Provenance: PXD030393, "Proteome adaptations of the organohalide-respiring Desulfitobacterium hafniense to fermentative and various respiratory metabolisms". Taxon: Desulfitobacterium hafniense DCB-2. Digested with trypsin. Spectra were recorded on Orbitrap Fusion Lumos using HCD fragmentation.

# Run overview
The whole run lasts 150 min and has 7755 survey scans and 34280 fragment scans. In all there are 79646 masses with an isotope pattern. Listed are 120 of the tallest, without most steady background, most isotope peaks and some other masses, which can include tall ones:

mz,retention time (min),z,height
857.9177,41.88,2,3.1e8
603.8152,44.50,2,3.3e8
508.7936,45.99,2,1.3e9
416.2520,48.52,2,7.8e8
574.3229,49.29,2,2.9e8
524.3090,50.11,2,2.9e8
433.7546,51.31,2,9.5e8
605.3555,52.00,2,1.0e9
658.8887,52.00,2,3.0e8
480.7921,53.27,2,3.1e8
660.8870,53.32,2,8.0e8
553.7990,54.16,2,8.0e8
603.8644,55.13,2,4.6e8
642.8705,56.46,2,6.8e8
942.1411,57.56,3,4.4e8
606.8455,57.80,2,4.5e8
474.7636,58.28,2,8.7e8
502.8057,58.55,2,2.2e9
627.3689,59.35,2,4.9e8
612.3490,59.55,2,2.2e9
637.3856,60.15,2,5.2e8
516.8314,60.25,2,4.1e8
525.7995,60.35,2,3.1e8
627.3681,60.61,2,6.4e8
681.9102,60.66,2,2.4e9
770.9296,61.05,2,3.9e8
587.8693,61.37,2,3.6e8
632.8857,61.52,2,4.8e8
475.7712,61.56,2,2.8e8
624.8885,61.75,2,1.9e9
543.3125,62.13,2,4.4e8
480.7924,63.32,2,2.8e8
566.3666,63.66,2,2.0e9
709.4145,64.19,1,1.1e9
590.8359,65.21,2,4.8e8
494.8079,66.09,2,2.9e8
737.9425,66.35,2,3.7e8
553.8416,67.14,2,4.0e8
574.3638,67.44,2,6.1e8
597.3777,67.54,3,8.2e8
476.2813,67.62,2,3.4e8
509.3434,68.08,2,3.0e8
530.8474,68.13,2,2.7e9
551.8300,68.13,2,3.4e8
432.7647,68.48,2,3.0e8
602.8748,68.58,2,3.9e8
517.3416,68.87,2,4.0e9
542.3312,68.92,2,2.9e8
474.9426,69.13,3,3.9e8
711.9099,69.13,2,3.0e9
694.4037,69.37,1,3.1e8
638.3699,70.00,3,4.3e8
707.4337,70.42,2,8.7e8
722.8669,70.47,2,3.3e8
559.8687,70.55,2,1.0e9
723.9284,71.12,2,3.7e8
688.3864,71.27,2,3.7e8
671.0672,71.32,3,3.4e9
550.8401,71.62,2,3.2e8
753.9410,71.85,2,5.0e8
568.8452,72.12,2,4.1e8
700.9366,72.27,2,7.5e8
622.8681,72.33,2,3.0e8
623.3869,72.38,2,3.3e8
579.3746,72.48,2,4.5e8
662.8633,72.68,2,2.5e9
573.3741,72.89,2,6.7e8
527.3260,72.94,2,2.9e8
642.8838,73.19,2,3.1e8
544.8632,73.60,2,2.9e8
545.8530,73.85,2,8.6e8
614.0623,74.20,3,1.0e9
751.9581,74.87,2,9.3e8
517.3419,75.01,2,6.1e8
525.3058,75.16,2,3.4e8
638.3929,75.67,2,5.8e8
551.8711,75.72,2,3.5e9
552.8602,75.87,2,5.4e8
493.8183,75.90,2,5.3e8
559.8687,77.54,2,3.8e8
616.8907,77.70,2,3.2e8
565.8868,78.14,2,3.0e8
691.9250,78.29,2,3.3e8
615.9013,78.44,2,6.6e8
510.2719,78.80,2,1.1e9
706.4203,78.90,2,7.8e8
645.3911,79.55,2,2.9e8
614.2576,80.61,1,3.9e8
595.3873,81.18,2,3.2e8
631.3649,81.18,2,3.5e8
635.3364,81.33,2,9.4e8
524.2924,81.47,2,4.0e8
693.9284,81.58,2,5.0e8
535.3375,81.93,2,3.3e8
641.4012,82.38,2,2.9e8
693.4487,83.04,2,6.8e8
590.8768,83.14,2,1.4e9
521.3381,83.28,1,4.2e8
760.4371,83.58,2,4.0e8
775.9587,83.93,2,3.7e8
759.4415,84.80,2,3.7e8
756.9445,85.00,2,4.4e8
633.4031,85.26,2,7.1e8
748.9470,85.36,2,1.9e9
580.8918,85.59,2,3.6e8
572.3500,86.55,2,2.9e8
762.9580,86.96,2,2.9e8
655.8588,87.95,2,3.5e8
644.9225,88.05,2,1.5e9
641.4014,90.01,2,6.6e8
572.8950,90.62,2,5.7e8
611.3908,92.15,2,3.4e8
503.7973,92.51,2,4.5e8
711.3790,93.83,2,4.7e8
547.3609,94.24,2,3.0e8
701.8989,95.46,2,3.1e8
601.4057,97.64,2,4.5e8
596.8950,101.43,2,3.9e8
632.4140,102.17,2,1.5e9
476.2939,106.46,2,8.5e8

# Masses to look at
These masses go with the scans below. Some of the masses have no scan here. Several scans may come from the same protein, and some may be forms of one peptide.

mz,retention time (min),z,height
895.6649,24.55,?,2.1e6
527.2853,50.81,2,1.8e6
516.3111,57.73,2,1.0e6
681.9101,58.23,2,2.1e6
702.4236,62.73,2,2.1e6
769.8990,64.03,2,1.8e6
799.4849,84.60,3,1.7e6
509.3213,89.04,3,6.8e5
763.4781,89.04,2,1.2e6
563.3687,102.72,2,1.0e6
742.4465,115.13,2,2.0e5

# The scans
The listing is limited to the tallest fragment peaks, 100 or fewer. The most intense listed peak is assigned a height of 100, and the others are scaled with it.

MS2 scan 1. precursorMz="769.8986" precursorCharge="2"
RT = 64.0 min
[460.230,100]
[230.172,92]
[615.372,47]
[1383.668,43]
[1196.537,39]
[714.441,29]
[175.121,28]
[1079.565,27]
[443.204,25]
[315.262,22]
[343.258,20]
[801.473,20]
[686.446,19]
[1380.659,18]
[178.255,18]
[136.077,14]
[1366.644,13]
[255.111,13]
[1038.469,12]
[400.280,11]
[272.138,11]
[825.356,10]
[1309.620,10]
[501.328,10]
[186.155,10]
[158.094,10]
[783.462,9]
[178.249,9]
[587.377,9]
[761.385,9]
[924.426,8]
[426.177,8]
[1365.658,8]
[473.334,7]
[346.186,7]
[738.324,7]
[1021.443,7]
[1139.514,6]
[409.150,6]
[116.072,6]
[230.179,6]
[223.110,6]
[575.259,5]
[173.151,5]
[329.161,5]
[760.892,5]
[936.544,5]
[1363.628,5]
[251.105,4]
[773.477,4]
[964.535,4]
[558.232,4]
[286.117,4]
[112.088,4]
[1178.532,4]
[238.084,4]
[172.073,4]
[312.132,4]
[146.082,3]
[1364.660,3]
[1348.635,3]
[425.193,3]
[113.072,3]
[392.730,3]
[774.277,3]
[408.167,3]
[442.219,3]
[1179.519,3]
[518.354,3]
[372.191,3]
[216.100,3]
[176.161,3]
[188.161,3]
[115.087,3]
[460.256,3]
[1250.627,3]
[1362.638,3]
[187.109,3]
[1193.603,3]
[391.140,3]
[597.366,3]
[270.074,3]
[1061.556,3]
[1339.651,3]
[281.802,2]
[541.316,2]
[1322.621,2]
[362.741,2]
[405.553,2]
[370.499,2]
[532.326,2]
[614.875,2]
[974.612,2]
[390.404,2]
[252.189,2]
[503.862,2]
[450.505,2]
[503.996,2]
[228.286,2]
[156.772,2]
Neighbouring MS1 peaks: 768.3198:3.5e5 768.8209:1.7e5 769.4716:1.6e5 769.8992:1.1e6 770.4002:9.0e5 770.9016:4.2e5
Labelled peaks: 175.121 = y1, 346.186 = y3, 460.230 = y4, 575.259 = y5, 738.324 = y6, 825.356 = y7, 924.426 = y8, 1038.469 = y9, 1139.514 = y10, 1196.537 = y11, 343.258 = b1, 400.280 = b2, 501.328 = b3, 615.372 = b4, 714.441 = b5, 801.473 = b6, 964.535 = b7, 1079.565 = b8, 1193.603 = b9, 1250.627 = b10, 158.094 = y1-17, 272.138 = y2-17, 329.161 = y3-17, 442.219 = y4-18, 443.204 = y4-17, 558.232 = y5-17, 1021.443 = y9-17, 1178.532 = y11-18, 1179.519 = y11-17, 597.366 = b4-18, 783.462 = b6-18, 1061.556 = b8-18, 315.262 = a1, 473.334 = a3, 587.377 = a4, 686.446 = a5, 773.477 = a6, 936.544 = a7, 760.892 = p-18^2, 761.385 = p-17^2, 172.073 = NG internal, 187.109 = VS internal, 216.100 = TN internal, 223.110 = SY-28 internal, 251.105 = SY internal, 286.117 = NGN internal, 372.191 = GTNV internal, 112.088 = R-17 immonium, 136.077 = Y immonium, 230.172 = intact tag
Rank 1: (tmt)-LGTNVSYDNGNR
Conf.: secure
Close rivals: none in contention

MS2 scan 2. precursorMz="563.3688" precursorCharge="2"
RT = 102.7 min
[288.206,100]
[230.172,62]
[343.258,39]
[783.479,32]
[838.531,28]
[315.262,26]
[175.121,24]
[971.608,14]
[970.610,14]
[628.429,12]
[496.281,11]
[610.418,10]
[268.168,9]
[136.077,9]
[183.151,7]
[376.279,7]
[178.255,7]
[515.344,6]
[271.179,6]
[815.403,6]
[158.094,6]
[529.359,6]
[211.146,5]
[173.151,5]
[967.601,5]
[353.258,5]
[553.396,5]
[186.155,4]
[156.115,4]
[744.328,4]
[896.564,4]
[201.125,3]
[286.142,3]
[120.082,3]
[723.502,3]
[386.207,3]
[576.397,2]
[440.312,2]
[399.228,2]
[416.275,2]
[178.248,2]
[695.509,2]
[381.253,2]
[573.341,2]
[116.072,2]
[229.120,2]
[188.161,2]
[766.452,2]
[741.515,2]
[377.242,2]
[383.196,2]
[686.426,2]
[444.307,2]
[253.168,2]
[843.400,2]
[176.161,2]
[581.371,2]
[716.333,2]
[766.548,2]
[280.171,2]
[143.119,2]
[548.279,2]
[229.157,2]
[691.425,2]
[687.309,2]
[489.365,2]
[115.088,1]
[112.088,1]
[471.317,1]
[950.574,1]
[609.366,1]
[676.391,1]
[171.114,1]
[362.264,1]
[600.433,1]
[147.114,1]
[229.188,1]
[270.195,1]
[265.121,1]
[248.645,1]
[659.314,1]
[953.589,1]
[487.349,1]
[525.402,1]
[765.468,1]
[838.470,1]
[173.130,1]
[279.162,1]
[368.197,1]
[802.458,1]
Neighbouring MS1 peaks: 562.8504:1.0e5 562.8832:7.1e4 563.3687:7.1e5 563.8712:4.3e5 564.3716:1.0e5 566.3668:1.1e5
Labelled peaks: 175.121 = y1, 288.206 = y2, 573.341 = y5, 686.426 = y6, 783.479 = y7, 343.258 = b1, 440.312 = b2, 553.396 = b3, 610.418 = b4, 723.502 = b5, 838.531 = b6, 158.094 = y1-17, 270.195 = y2-18, 271.179 = y2-17, 386.207 = y3-17, 765.468 = y7-18, 766.452 = y7-17, 315.262 = a1, 525.402 = a3, 695.509 = a5, 143.119 = LG-28 internal, 171.114 = LG internal, 183.151 = PL-28 internal, 201.125 = ID-28 internal, 211.146 = PL internal, 229.120 = ID internal, 268.168 = PLG internal, 286.142 = GID internal, 381.253 = PLGI internal, 399.228 = LGID internal, 496.281 = PLGID internal, 609.366 = PLGIDL internal, 112.088 = R-17 immonium, 230.172 = intact tag
Rank 1: (tmt)-LPLGIDLR
Conf.: secure
Close rivals: none in contention

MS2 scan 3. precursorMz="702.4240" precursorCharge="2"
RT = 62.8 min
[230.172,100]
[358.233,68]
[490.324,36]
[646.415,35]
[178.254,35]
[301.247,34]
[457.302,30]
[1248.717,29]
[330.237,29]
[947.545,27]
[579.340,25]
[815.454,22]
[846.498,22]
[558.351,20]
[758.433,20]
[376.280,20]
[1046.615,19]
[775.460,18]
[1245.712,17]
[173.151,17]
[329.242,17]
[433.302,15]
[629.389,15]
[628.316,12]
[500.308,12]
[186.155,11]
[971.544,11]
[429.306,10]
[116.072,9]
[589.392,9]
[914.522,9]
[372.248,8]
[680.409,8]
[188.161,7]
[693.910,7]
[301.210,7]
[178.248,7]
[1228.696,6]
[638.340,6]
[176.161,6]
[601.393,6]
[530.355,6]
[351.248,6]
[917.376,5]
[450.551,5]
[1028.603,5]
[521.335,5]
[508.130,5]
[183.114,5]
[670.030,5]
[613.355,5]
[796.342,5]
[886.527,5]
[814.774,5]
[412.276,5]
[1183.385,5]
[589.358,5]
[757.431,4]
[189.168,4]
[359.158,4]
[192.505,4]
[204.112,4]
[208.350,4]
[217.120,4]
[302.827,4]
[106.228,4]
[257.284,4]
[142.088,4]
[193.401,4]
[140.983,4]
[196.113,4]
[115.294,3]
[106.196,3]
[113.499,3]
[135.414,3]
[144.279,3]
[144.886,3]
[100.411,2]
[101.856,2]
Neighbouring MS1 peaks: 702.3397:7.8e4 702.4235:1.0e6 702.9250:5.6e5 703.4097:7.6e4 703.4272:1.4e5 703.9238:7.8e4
Labelled peaks: 376.280 = y1, 433.302 = y2, 490.324 = y3, 589.392 = y4, 646.415 = y5, 775.460 = y6, 846.498 = y7, 947.545 = y8, 1046.615 = y9, 358.233 = b1, 457.302 = b2, 558.351 = b3, 629.389 = b4, 758.433 = b5, 815.454 = b6, 914.522 = b7, 971.544 = b8, 1028.603 = y9-18, 330.237 = a1, 429.306 = a2, 530.355 = a3, 601.393 = a4, 886.527 = a7, 693.910 = p-17^2, 359.158 = TAEG internal, 230.172 = intact tag
Rank 1: (tmt)-QVTAEGVGGK(tmt)
Conf.: secure
Close rivals: none in contention

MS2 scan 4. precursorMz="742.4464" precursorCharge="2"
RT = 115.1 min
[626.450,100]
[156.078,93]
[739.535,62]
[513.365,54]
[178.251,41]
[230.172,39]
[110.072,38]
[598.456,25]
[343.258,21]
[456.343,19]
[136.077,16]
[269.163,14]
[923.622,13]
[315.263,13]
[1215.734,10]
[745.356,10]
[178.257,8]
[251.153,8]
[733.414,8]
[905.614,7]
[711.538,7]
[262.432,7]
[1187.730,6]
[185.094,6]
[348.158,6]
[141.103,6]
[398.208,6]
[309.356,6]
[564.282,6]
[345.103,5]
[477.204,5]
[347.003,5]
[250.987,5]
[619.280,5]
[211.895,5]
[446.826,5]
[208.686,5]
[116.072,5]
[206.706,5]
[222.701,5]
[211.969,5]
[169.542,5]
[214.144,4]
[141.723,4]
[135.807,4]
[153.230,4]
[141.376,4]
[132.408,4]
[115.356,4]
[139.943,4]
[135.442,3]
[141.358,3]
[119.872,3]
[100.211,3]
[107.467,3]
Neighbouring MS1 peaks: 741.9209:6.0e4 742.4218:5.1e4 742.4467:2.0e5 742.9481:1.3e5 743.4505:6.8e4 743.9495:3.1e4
Labelled peaks: 156.078 = y1, 269.163 = y2, 398.208 = y3, 745.356 = y6, 343.258 = b1, 456.343 = b2, 513.365 = b3, 626.450 = b4, 739.535 = b5, 923.622 = b7, 1215.734 = b9, 251.153 = y2-18, 905.614 = b7-18, 315.263 = a1, 598.456 = a4, 711.538 = a5, 1187.730 = a9, 185.094 = PS internal, 348.158 = PSY internal, 477.204 = PSYE internal, 110.072 = H immonium, 136.077 = Y immonium, 230.172 = intact tag
Rank 1: (tmt)-LLGIIPSYELH
Conf.: secure
Close rivals: none in contention

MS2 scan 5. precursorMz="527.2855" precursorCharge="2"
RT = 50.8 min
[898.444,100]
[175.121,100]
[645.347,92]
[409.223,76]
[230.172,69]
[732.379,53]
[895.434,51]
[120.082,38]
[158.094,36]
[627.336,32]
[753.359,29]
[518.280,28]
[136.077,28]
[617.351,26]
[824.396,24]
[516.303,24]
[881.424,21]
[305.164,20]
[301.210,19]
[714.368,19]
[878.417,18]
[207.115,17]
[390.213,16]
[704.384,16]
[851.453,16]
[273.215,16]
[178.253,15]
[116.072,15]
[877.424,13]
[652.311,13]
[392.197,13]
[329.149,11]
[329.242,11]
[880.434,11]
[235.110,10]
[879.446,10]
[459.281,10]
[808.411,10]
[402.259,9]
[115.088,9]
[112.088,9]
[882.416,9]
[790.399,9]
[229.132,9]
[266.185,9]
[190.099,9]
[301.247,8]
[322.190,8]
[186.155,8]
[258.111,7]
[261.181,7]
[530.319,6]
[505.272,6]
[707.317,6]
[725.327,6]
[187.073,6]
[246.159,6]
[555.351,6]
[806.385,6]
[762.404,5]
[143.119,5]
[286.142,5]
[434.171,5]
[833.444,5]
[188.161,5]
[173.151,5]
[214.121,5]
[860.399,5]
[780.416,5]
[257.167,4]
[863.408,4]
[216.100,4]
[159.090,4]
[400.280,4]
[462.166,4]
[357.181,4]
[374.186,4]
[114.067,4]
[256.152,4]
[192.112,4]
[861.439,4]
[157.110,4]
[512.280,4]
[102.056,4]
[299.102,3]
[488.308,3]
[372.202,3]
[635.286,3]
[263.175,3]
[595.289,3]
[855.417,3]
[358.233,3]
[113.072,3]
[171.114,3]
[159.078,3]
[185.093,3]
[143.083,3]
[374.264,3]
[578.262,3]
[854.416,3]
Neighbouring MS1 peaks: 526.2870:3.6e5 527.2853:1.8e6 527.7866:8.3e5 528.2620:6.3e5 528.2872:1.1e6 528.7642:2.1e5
Labelled peaks: 175.121 = y1, 322.190 = y2, 409.223 = y3, 595.289 = y5, 652.311 = y6, 753.359 = y7, 301.210 = b1, 402.259 = b2, 459.281 = b3, 516.303 = b4, 645.347 = b5, 732.379 = b6, 879.446 = b7, 157.110 = y1-18, 158.094 = y1-17, 305.164 = y2-17, 392.197 = y3-17, 578.262 = y5-17, 635.286 = y6-17, 627.336 = b5-18, 714.368 = b6-18, 861.439 = b7-18, 273.215 = a1, 374.264 = a2, 488.308 = a4, 617.351 = a5, 704.384 = a6, 851.453 = a7, 518.280 = p-18^2, 159.078 = TG internal, 187.073 = GE internal, 207.115 = SF-28 internal, 216.100 = TGG internal, 235.110 = SF internal, 102.056 = E immonium, 112.088 = R-17 immonium, 120.082 = F immonium, 230.172 = intact tag
Rank 1: (tmt)-ATGGESFR
Conf.: secure
Close rivals: none in contention

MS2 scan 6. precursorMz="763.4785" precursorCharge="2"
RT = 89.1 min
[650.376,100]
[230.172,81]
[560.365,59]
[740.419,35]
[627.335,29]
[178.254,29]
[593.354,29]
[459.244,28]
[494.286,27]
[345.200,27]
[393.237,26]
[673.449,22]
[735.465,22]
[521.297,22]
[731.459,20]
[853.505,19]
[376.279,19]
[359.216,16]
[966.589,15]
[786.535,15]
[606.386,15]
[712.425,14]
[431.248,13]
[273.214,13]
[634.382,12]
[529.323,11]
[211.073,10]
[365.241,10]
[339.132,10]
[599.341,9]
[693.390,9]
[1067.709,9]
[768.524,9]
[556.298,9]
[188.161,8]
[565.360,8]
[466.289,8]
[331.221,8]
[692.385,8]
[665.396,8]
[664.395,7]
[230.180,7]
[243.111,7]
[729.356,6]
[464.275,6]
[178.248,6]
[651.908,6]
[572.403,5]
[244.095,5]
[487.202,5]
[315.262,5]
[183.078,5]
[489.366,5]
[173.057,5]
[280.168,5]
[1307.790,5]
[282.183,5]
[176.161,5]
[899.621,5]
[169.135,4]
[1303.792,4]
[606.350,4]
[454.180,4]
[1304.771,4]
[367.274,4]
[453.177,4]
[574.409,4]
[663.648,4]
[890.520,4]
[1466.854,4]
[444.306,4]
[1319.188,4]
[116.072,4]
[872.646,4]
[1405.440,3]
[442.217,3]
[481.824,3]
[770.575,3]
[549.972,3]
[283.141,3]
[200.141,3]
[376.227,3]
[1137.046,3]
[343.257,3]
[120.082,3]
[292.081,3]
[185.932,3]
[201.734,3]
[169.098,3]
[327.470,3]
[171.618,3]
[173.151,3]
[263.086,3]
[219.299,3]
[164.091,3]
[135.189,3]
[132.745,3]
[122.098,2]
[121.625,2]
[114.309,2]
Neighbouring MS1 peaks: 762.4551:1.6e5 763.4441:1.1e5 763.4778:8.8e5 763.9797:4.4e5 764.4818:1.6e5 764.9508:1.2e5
Labelled peaks: 376.279 = y1, 560.365 = y3, 673.449 = y4, 786.535 = y5, 899.621 = y6, 1067.709 = y8, 345.200 = b1, 459.244 = b2, 556.298 = b3, 627.335 = b4, 740.419 = b5, 853.505 = b6, 966.589 = b7, 768.524 = y5-18, 442.217 = b2-17, 431.248 = a2, 599.341 = a4, 712.425 = a5, 282.183 = PAI internal, 283.141 = NPA internal, 230.172 = intact tag
Rank 1: (tmt)-DNPAIILPSK(tmt)
Conf.: secure
Close rivals: none in contention

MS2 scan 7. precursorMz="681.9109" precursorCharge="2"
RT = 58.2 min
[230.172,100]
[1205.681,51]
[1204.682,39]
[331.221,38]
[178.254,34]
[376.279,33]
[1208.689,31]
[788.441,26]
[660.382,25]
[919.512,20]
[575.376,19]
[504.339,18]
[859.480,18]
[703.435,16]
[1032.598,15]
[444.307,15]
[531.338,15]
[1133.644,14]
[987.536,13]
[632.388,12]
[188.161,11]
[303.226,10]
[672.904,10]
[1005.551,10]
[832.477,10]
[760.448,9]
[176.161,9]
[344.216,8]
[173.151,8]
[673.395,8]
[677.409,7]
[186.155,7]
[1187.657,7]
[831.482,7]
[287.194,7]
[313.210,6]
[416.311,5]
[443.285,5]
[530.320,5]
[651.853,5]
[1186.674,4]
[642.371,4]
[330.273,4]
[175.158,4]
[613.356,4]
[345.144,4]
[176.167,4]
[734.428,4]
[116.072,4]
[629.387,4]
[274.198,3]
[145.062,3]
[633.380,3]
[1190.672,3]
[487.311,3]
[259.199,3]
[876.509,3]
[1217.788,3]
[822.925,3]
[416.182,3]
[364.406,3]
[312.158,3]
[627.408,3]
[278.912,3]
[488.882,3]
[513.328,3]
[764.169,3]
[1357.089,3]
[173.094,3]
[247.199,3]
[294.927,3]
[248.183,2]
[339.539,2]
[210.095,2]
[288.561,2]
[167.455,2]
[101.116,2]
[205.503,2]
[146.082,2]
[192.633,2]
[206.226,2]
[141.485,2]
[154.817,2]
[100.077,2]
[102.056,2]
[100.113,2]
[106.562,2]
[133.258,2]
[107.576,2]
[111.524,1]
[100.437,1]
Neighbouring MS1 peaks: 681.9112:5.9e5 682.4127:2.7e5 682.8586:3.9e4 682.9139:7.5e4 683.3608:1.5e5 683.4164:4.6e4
Labelled peaks: 376.279 = y1, 504.339 = y2, 575.376 = y3, 703.435 = y4, 832.477 = y5, 919.512 = y6, 1032.598 = y7, 331.221 = b1, 444.307 = b2, 531.338 = b3, 660.382 = b4, 788.441 = b5, 859.480 = b6, 987.536 = b7, 487.311 = y2-17, 513.328 = b3-18, 642.371 = b4-18, 303.226 = a1, 416.311 = a2, 632.388 = a4, 760.448 = a5, 831.482 = a6, 672.904 = p-18^2, 673.395 = p-17^2, 345.144 = SEQ internal, 416.182 = SEQA internal, 102.056 = E immonium, 230.172 = intact tag
Rank 1: (tmt)-TLSEQAQK(tmt)
Conf.: secure
Close rivals: none in contention

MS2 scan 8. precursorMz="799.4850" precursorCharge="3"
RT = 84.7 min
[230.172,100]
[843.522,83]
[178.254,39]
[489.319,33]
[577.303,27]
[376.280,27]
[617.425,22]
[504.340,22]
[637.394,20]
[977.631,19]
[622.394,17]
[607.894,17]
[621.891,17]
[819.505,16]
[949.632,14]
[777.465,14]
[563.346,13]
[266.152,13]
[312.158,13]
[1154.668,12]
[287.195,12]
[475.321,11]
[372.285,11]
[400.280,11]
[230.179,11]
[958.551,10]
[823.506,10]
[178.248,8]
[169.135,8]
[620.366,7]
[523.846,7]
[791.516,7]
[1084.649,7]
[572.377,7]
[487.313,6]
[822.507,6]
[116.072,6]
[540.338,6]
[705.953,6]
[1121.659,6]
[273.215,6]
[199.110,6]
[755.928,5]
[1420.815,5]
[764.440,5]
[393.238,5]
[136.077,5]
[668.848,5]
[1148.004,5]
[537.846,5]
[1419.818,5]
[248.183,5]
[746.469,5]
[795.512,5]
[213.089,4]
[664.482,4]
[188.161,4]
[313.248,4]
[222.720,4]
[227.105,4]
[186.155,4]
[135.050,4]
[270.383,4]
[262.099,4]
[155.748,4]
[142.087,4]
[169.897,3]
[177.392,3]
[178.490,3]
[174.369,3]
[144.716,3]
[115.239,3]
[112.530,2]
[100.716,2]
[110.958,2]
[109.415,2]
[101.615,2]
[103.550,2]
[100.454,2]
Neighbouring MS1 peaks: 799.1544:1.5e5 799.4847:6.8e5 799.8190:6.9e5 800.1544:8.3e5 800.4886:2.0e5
Labelled peaks: 376.280 = y1, 504.340 = y2, 617.425 = y3, 746.469 = y4, 843.522 = y5, 958.551 = y6, 1154.668 = y8, 1419.818 = y11, 287.195 = b1, 400.280 = b2, 563.346 = b3, 620.366 = b4, 977.631 = b5, 489.319 = b5^2, 537.846 = b6^2, 621.891 = b8^2, 777.465 = b11^2, 487.313 = y2-17, 372.285 = a2, 949.632 = a5, 266.152 = PPA internal, 312.158 = PVD internal, 577.303 = PPAPVD internal, 136.077 = Y immonium, 230.172 = intact tag, 622.394 = b8^2 M+1, 1420.815 = y11 M+1
Rank 1: (tmt)-GLYGK(tmt)PPAPVDPEIQK(tmt)
Conf.: secure
Close rivals: none in contention

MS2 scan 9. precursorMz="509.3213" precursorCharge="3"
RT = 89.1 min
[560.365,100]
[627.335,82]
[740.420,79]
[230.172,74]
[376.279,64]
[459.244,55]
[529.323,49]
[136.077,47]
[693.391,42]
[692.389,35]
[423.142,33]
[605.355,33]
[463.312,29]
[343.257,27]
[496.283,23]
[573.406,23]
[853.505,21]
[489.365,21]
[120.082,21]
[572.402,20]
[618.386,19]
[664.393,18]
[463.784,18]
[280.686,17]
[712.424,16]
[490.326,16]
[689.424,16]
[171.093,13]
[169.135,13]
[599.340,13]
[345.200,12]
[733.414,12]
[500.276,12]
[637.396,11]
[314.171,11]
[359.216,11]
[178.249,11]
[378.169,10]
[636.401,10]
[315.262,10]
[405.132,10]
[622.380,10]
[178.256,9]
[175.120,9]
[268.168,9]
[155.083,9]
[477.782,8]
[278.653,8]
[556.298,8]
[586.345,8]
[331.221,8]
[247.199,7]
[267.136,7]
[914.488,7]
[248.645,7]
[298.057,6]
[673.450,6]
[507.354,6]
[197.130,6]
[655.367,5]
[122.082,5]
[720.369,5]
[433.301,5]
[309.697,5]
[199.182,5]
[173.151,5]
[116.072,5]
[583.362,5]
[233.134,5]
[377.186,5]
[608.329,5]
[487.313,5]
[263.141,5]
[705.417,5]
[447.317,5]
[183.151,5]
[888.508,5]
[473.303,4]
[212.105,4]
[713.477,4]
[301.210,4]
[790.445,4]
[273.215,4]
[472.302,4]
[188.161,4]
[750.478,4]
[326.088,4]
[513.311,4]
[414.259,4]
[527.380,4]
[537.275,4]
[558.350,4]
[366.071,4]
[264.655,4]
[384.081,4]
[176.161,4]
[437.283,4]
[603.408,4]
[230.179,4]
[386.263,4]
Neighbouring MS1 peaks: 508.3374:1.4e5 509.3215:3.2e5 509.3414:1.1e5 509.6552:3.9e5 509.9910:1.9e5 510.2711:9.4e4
The same neutral mass as scan 6, in a different charge state and at about the same time. Recurring here: scan 6's b2, b3, b4, b5, b6, y1, y3 and y4.
Labelled peaks: 376.279 = y1, 463.312 = y2, 560.365 = y3, 280.686 = y3^2, 673.450 = y4, 345.200 = b1, 459.244 = b2, 556.298 = b3, 627.335 = b4, 740.420 = b5, 853.505 = b6, 599.340 = a4, 712.424 = a5, 230.172 = intact tag
Rank 1: (tmt)-DNPAIILPSK(tmt)
Conf.: secure
Close rivals: none in contention

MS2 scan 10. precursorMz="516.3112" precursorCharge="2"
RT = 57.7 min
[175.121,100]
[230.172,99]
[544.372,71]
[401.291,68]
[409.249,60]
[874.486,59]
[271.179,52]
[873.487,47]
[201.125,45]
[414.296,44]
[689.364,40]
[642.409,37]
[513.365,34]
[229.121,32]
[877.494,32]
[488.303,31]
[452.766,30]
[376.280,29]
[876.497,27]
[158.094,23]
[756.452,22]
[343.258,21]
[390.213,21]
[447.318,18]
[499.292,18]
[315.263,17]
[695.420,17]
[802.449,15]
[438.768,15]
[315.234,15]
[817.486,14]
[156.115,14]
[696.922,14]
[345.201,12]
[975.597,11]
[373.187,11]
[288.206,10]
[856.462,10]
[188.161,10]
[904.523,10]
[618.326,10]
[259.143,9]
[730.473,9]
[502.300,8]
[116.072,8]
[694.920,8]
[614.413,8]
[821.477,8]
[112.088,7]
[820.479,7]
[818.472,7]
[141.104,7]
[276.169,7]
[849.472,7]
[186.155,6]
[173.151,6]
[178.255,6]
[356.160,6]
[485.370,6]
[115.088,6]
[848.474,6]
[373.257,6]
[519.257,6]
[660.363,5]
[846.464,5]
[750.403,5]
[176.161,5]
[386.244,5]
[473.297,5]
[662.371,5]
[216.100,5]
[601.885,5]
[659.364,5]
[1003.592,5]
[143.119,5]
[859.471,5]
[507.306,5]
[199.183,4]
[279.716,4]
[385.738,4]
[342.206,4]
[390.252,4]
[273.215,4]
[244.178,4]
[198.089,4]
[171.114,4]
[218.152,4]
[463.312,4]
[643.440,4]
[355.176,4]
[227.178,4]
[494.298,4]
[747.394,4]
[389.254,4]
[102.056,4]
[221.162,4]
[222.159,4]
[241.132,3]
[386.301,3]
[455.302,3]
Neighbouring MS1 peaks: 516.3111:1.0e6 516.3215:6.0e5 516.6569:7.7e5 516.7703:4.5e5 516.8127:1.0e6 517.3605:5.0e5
Labelled peaks: 175.121 = y1, 276.169 = y2, 390.213 = y3, 519.257 = y4, 618.326 = y5, 689.364 = y6, 343.258 = b1, 414.296 = b2, 513.365 = b3, 642.409 = b4, 756.452 = b5, 158.094 = y1-17, 259.143 = y2-17, 373.187 = y3-17, 315.263 = a1, 386.301 = a2, 485.370 = a3, 614.413 = a4, 507.306 = p-18^2, 102.056 = E immonium, 112.088 = R-17 immonium, 230.172 = intact tag
Rank 1: (tmt)-IAVENTR
Conf.: secure
Close rivals: none in contention

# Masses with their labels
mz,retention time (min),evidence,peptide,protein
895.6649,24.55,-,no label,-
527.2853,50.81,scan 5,(tmt)-ATGGESFR,LPXTG-motif cell wall anchor domain protein (B8FUN8)
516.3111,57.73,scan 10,(tmt)-IAVENTR,Xylose isomerase domain protein TIM barrel (B8FT21)
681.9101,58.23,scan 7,(tmt)-TLSEQAQK(tmt),Xylose isomerase domain protein TIM barrel (B8FT21)
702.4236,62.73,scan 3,(tmt)-QVTAEGVGGK(tmt),LPXTG-motif cell wall anchor domain protein (B8FUN8)
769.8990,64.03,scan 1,(tmt)-LGTNVSYDNGNR,LPXTG-motif cell wall anchor domain protein (B8FUN8)
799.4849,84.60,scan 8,(tmt)-GLYGK(tmt)PPAPVDPEIQK(tmt),"Acetyl-CoA carboxylase, biotin carboxyl carrier protein (B8FQ65)"
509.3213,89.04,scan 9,(tmt)-DNPAIILPSK(tmt),Quaternary amine transport ATP-binding protein (B8FXA9)
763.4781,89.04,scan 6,(tmt)-DNPAIILPSK(tmt),Quaternary amine transport ATP-binding protein (B8FXA9)
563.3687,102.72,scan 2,(tmt)-LPLGIDLR,LPXTG-motif cell wall anchor domain protein (B8FUN8)
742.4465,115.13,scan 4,(tmt)-LLGIIPSYELH,Quaternary amine transport ATP-binding protein (B8FXA9)

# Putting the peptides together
- Scans 1, 2, 3 and 5: 4 peptides of LPXTG-motif cell wall anchor domain protein (Dhaf_4303, B8FUN8). These scans cover residues 34-41, 1048-1055, 1091-1102 and 1805-1814 of its 2122 residues.
- Scans 4, 6 and 9: 2 peptides of Quaternary amine transport ATP-binding protein (Dhaf_2804, B8FXA9). These scans cover residues 257-266 and 292-302 of its 379 residues.
- Scans 7 and 10: 2 peptides of Xylose isomerase domain protein TIM barrel (Dhaf_4027, B8FT21). These scans cover residues 141-147 and 262-269 of its 275 residues.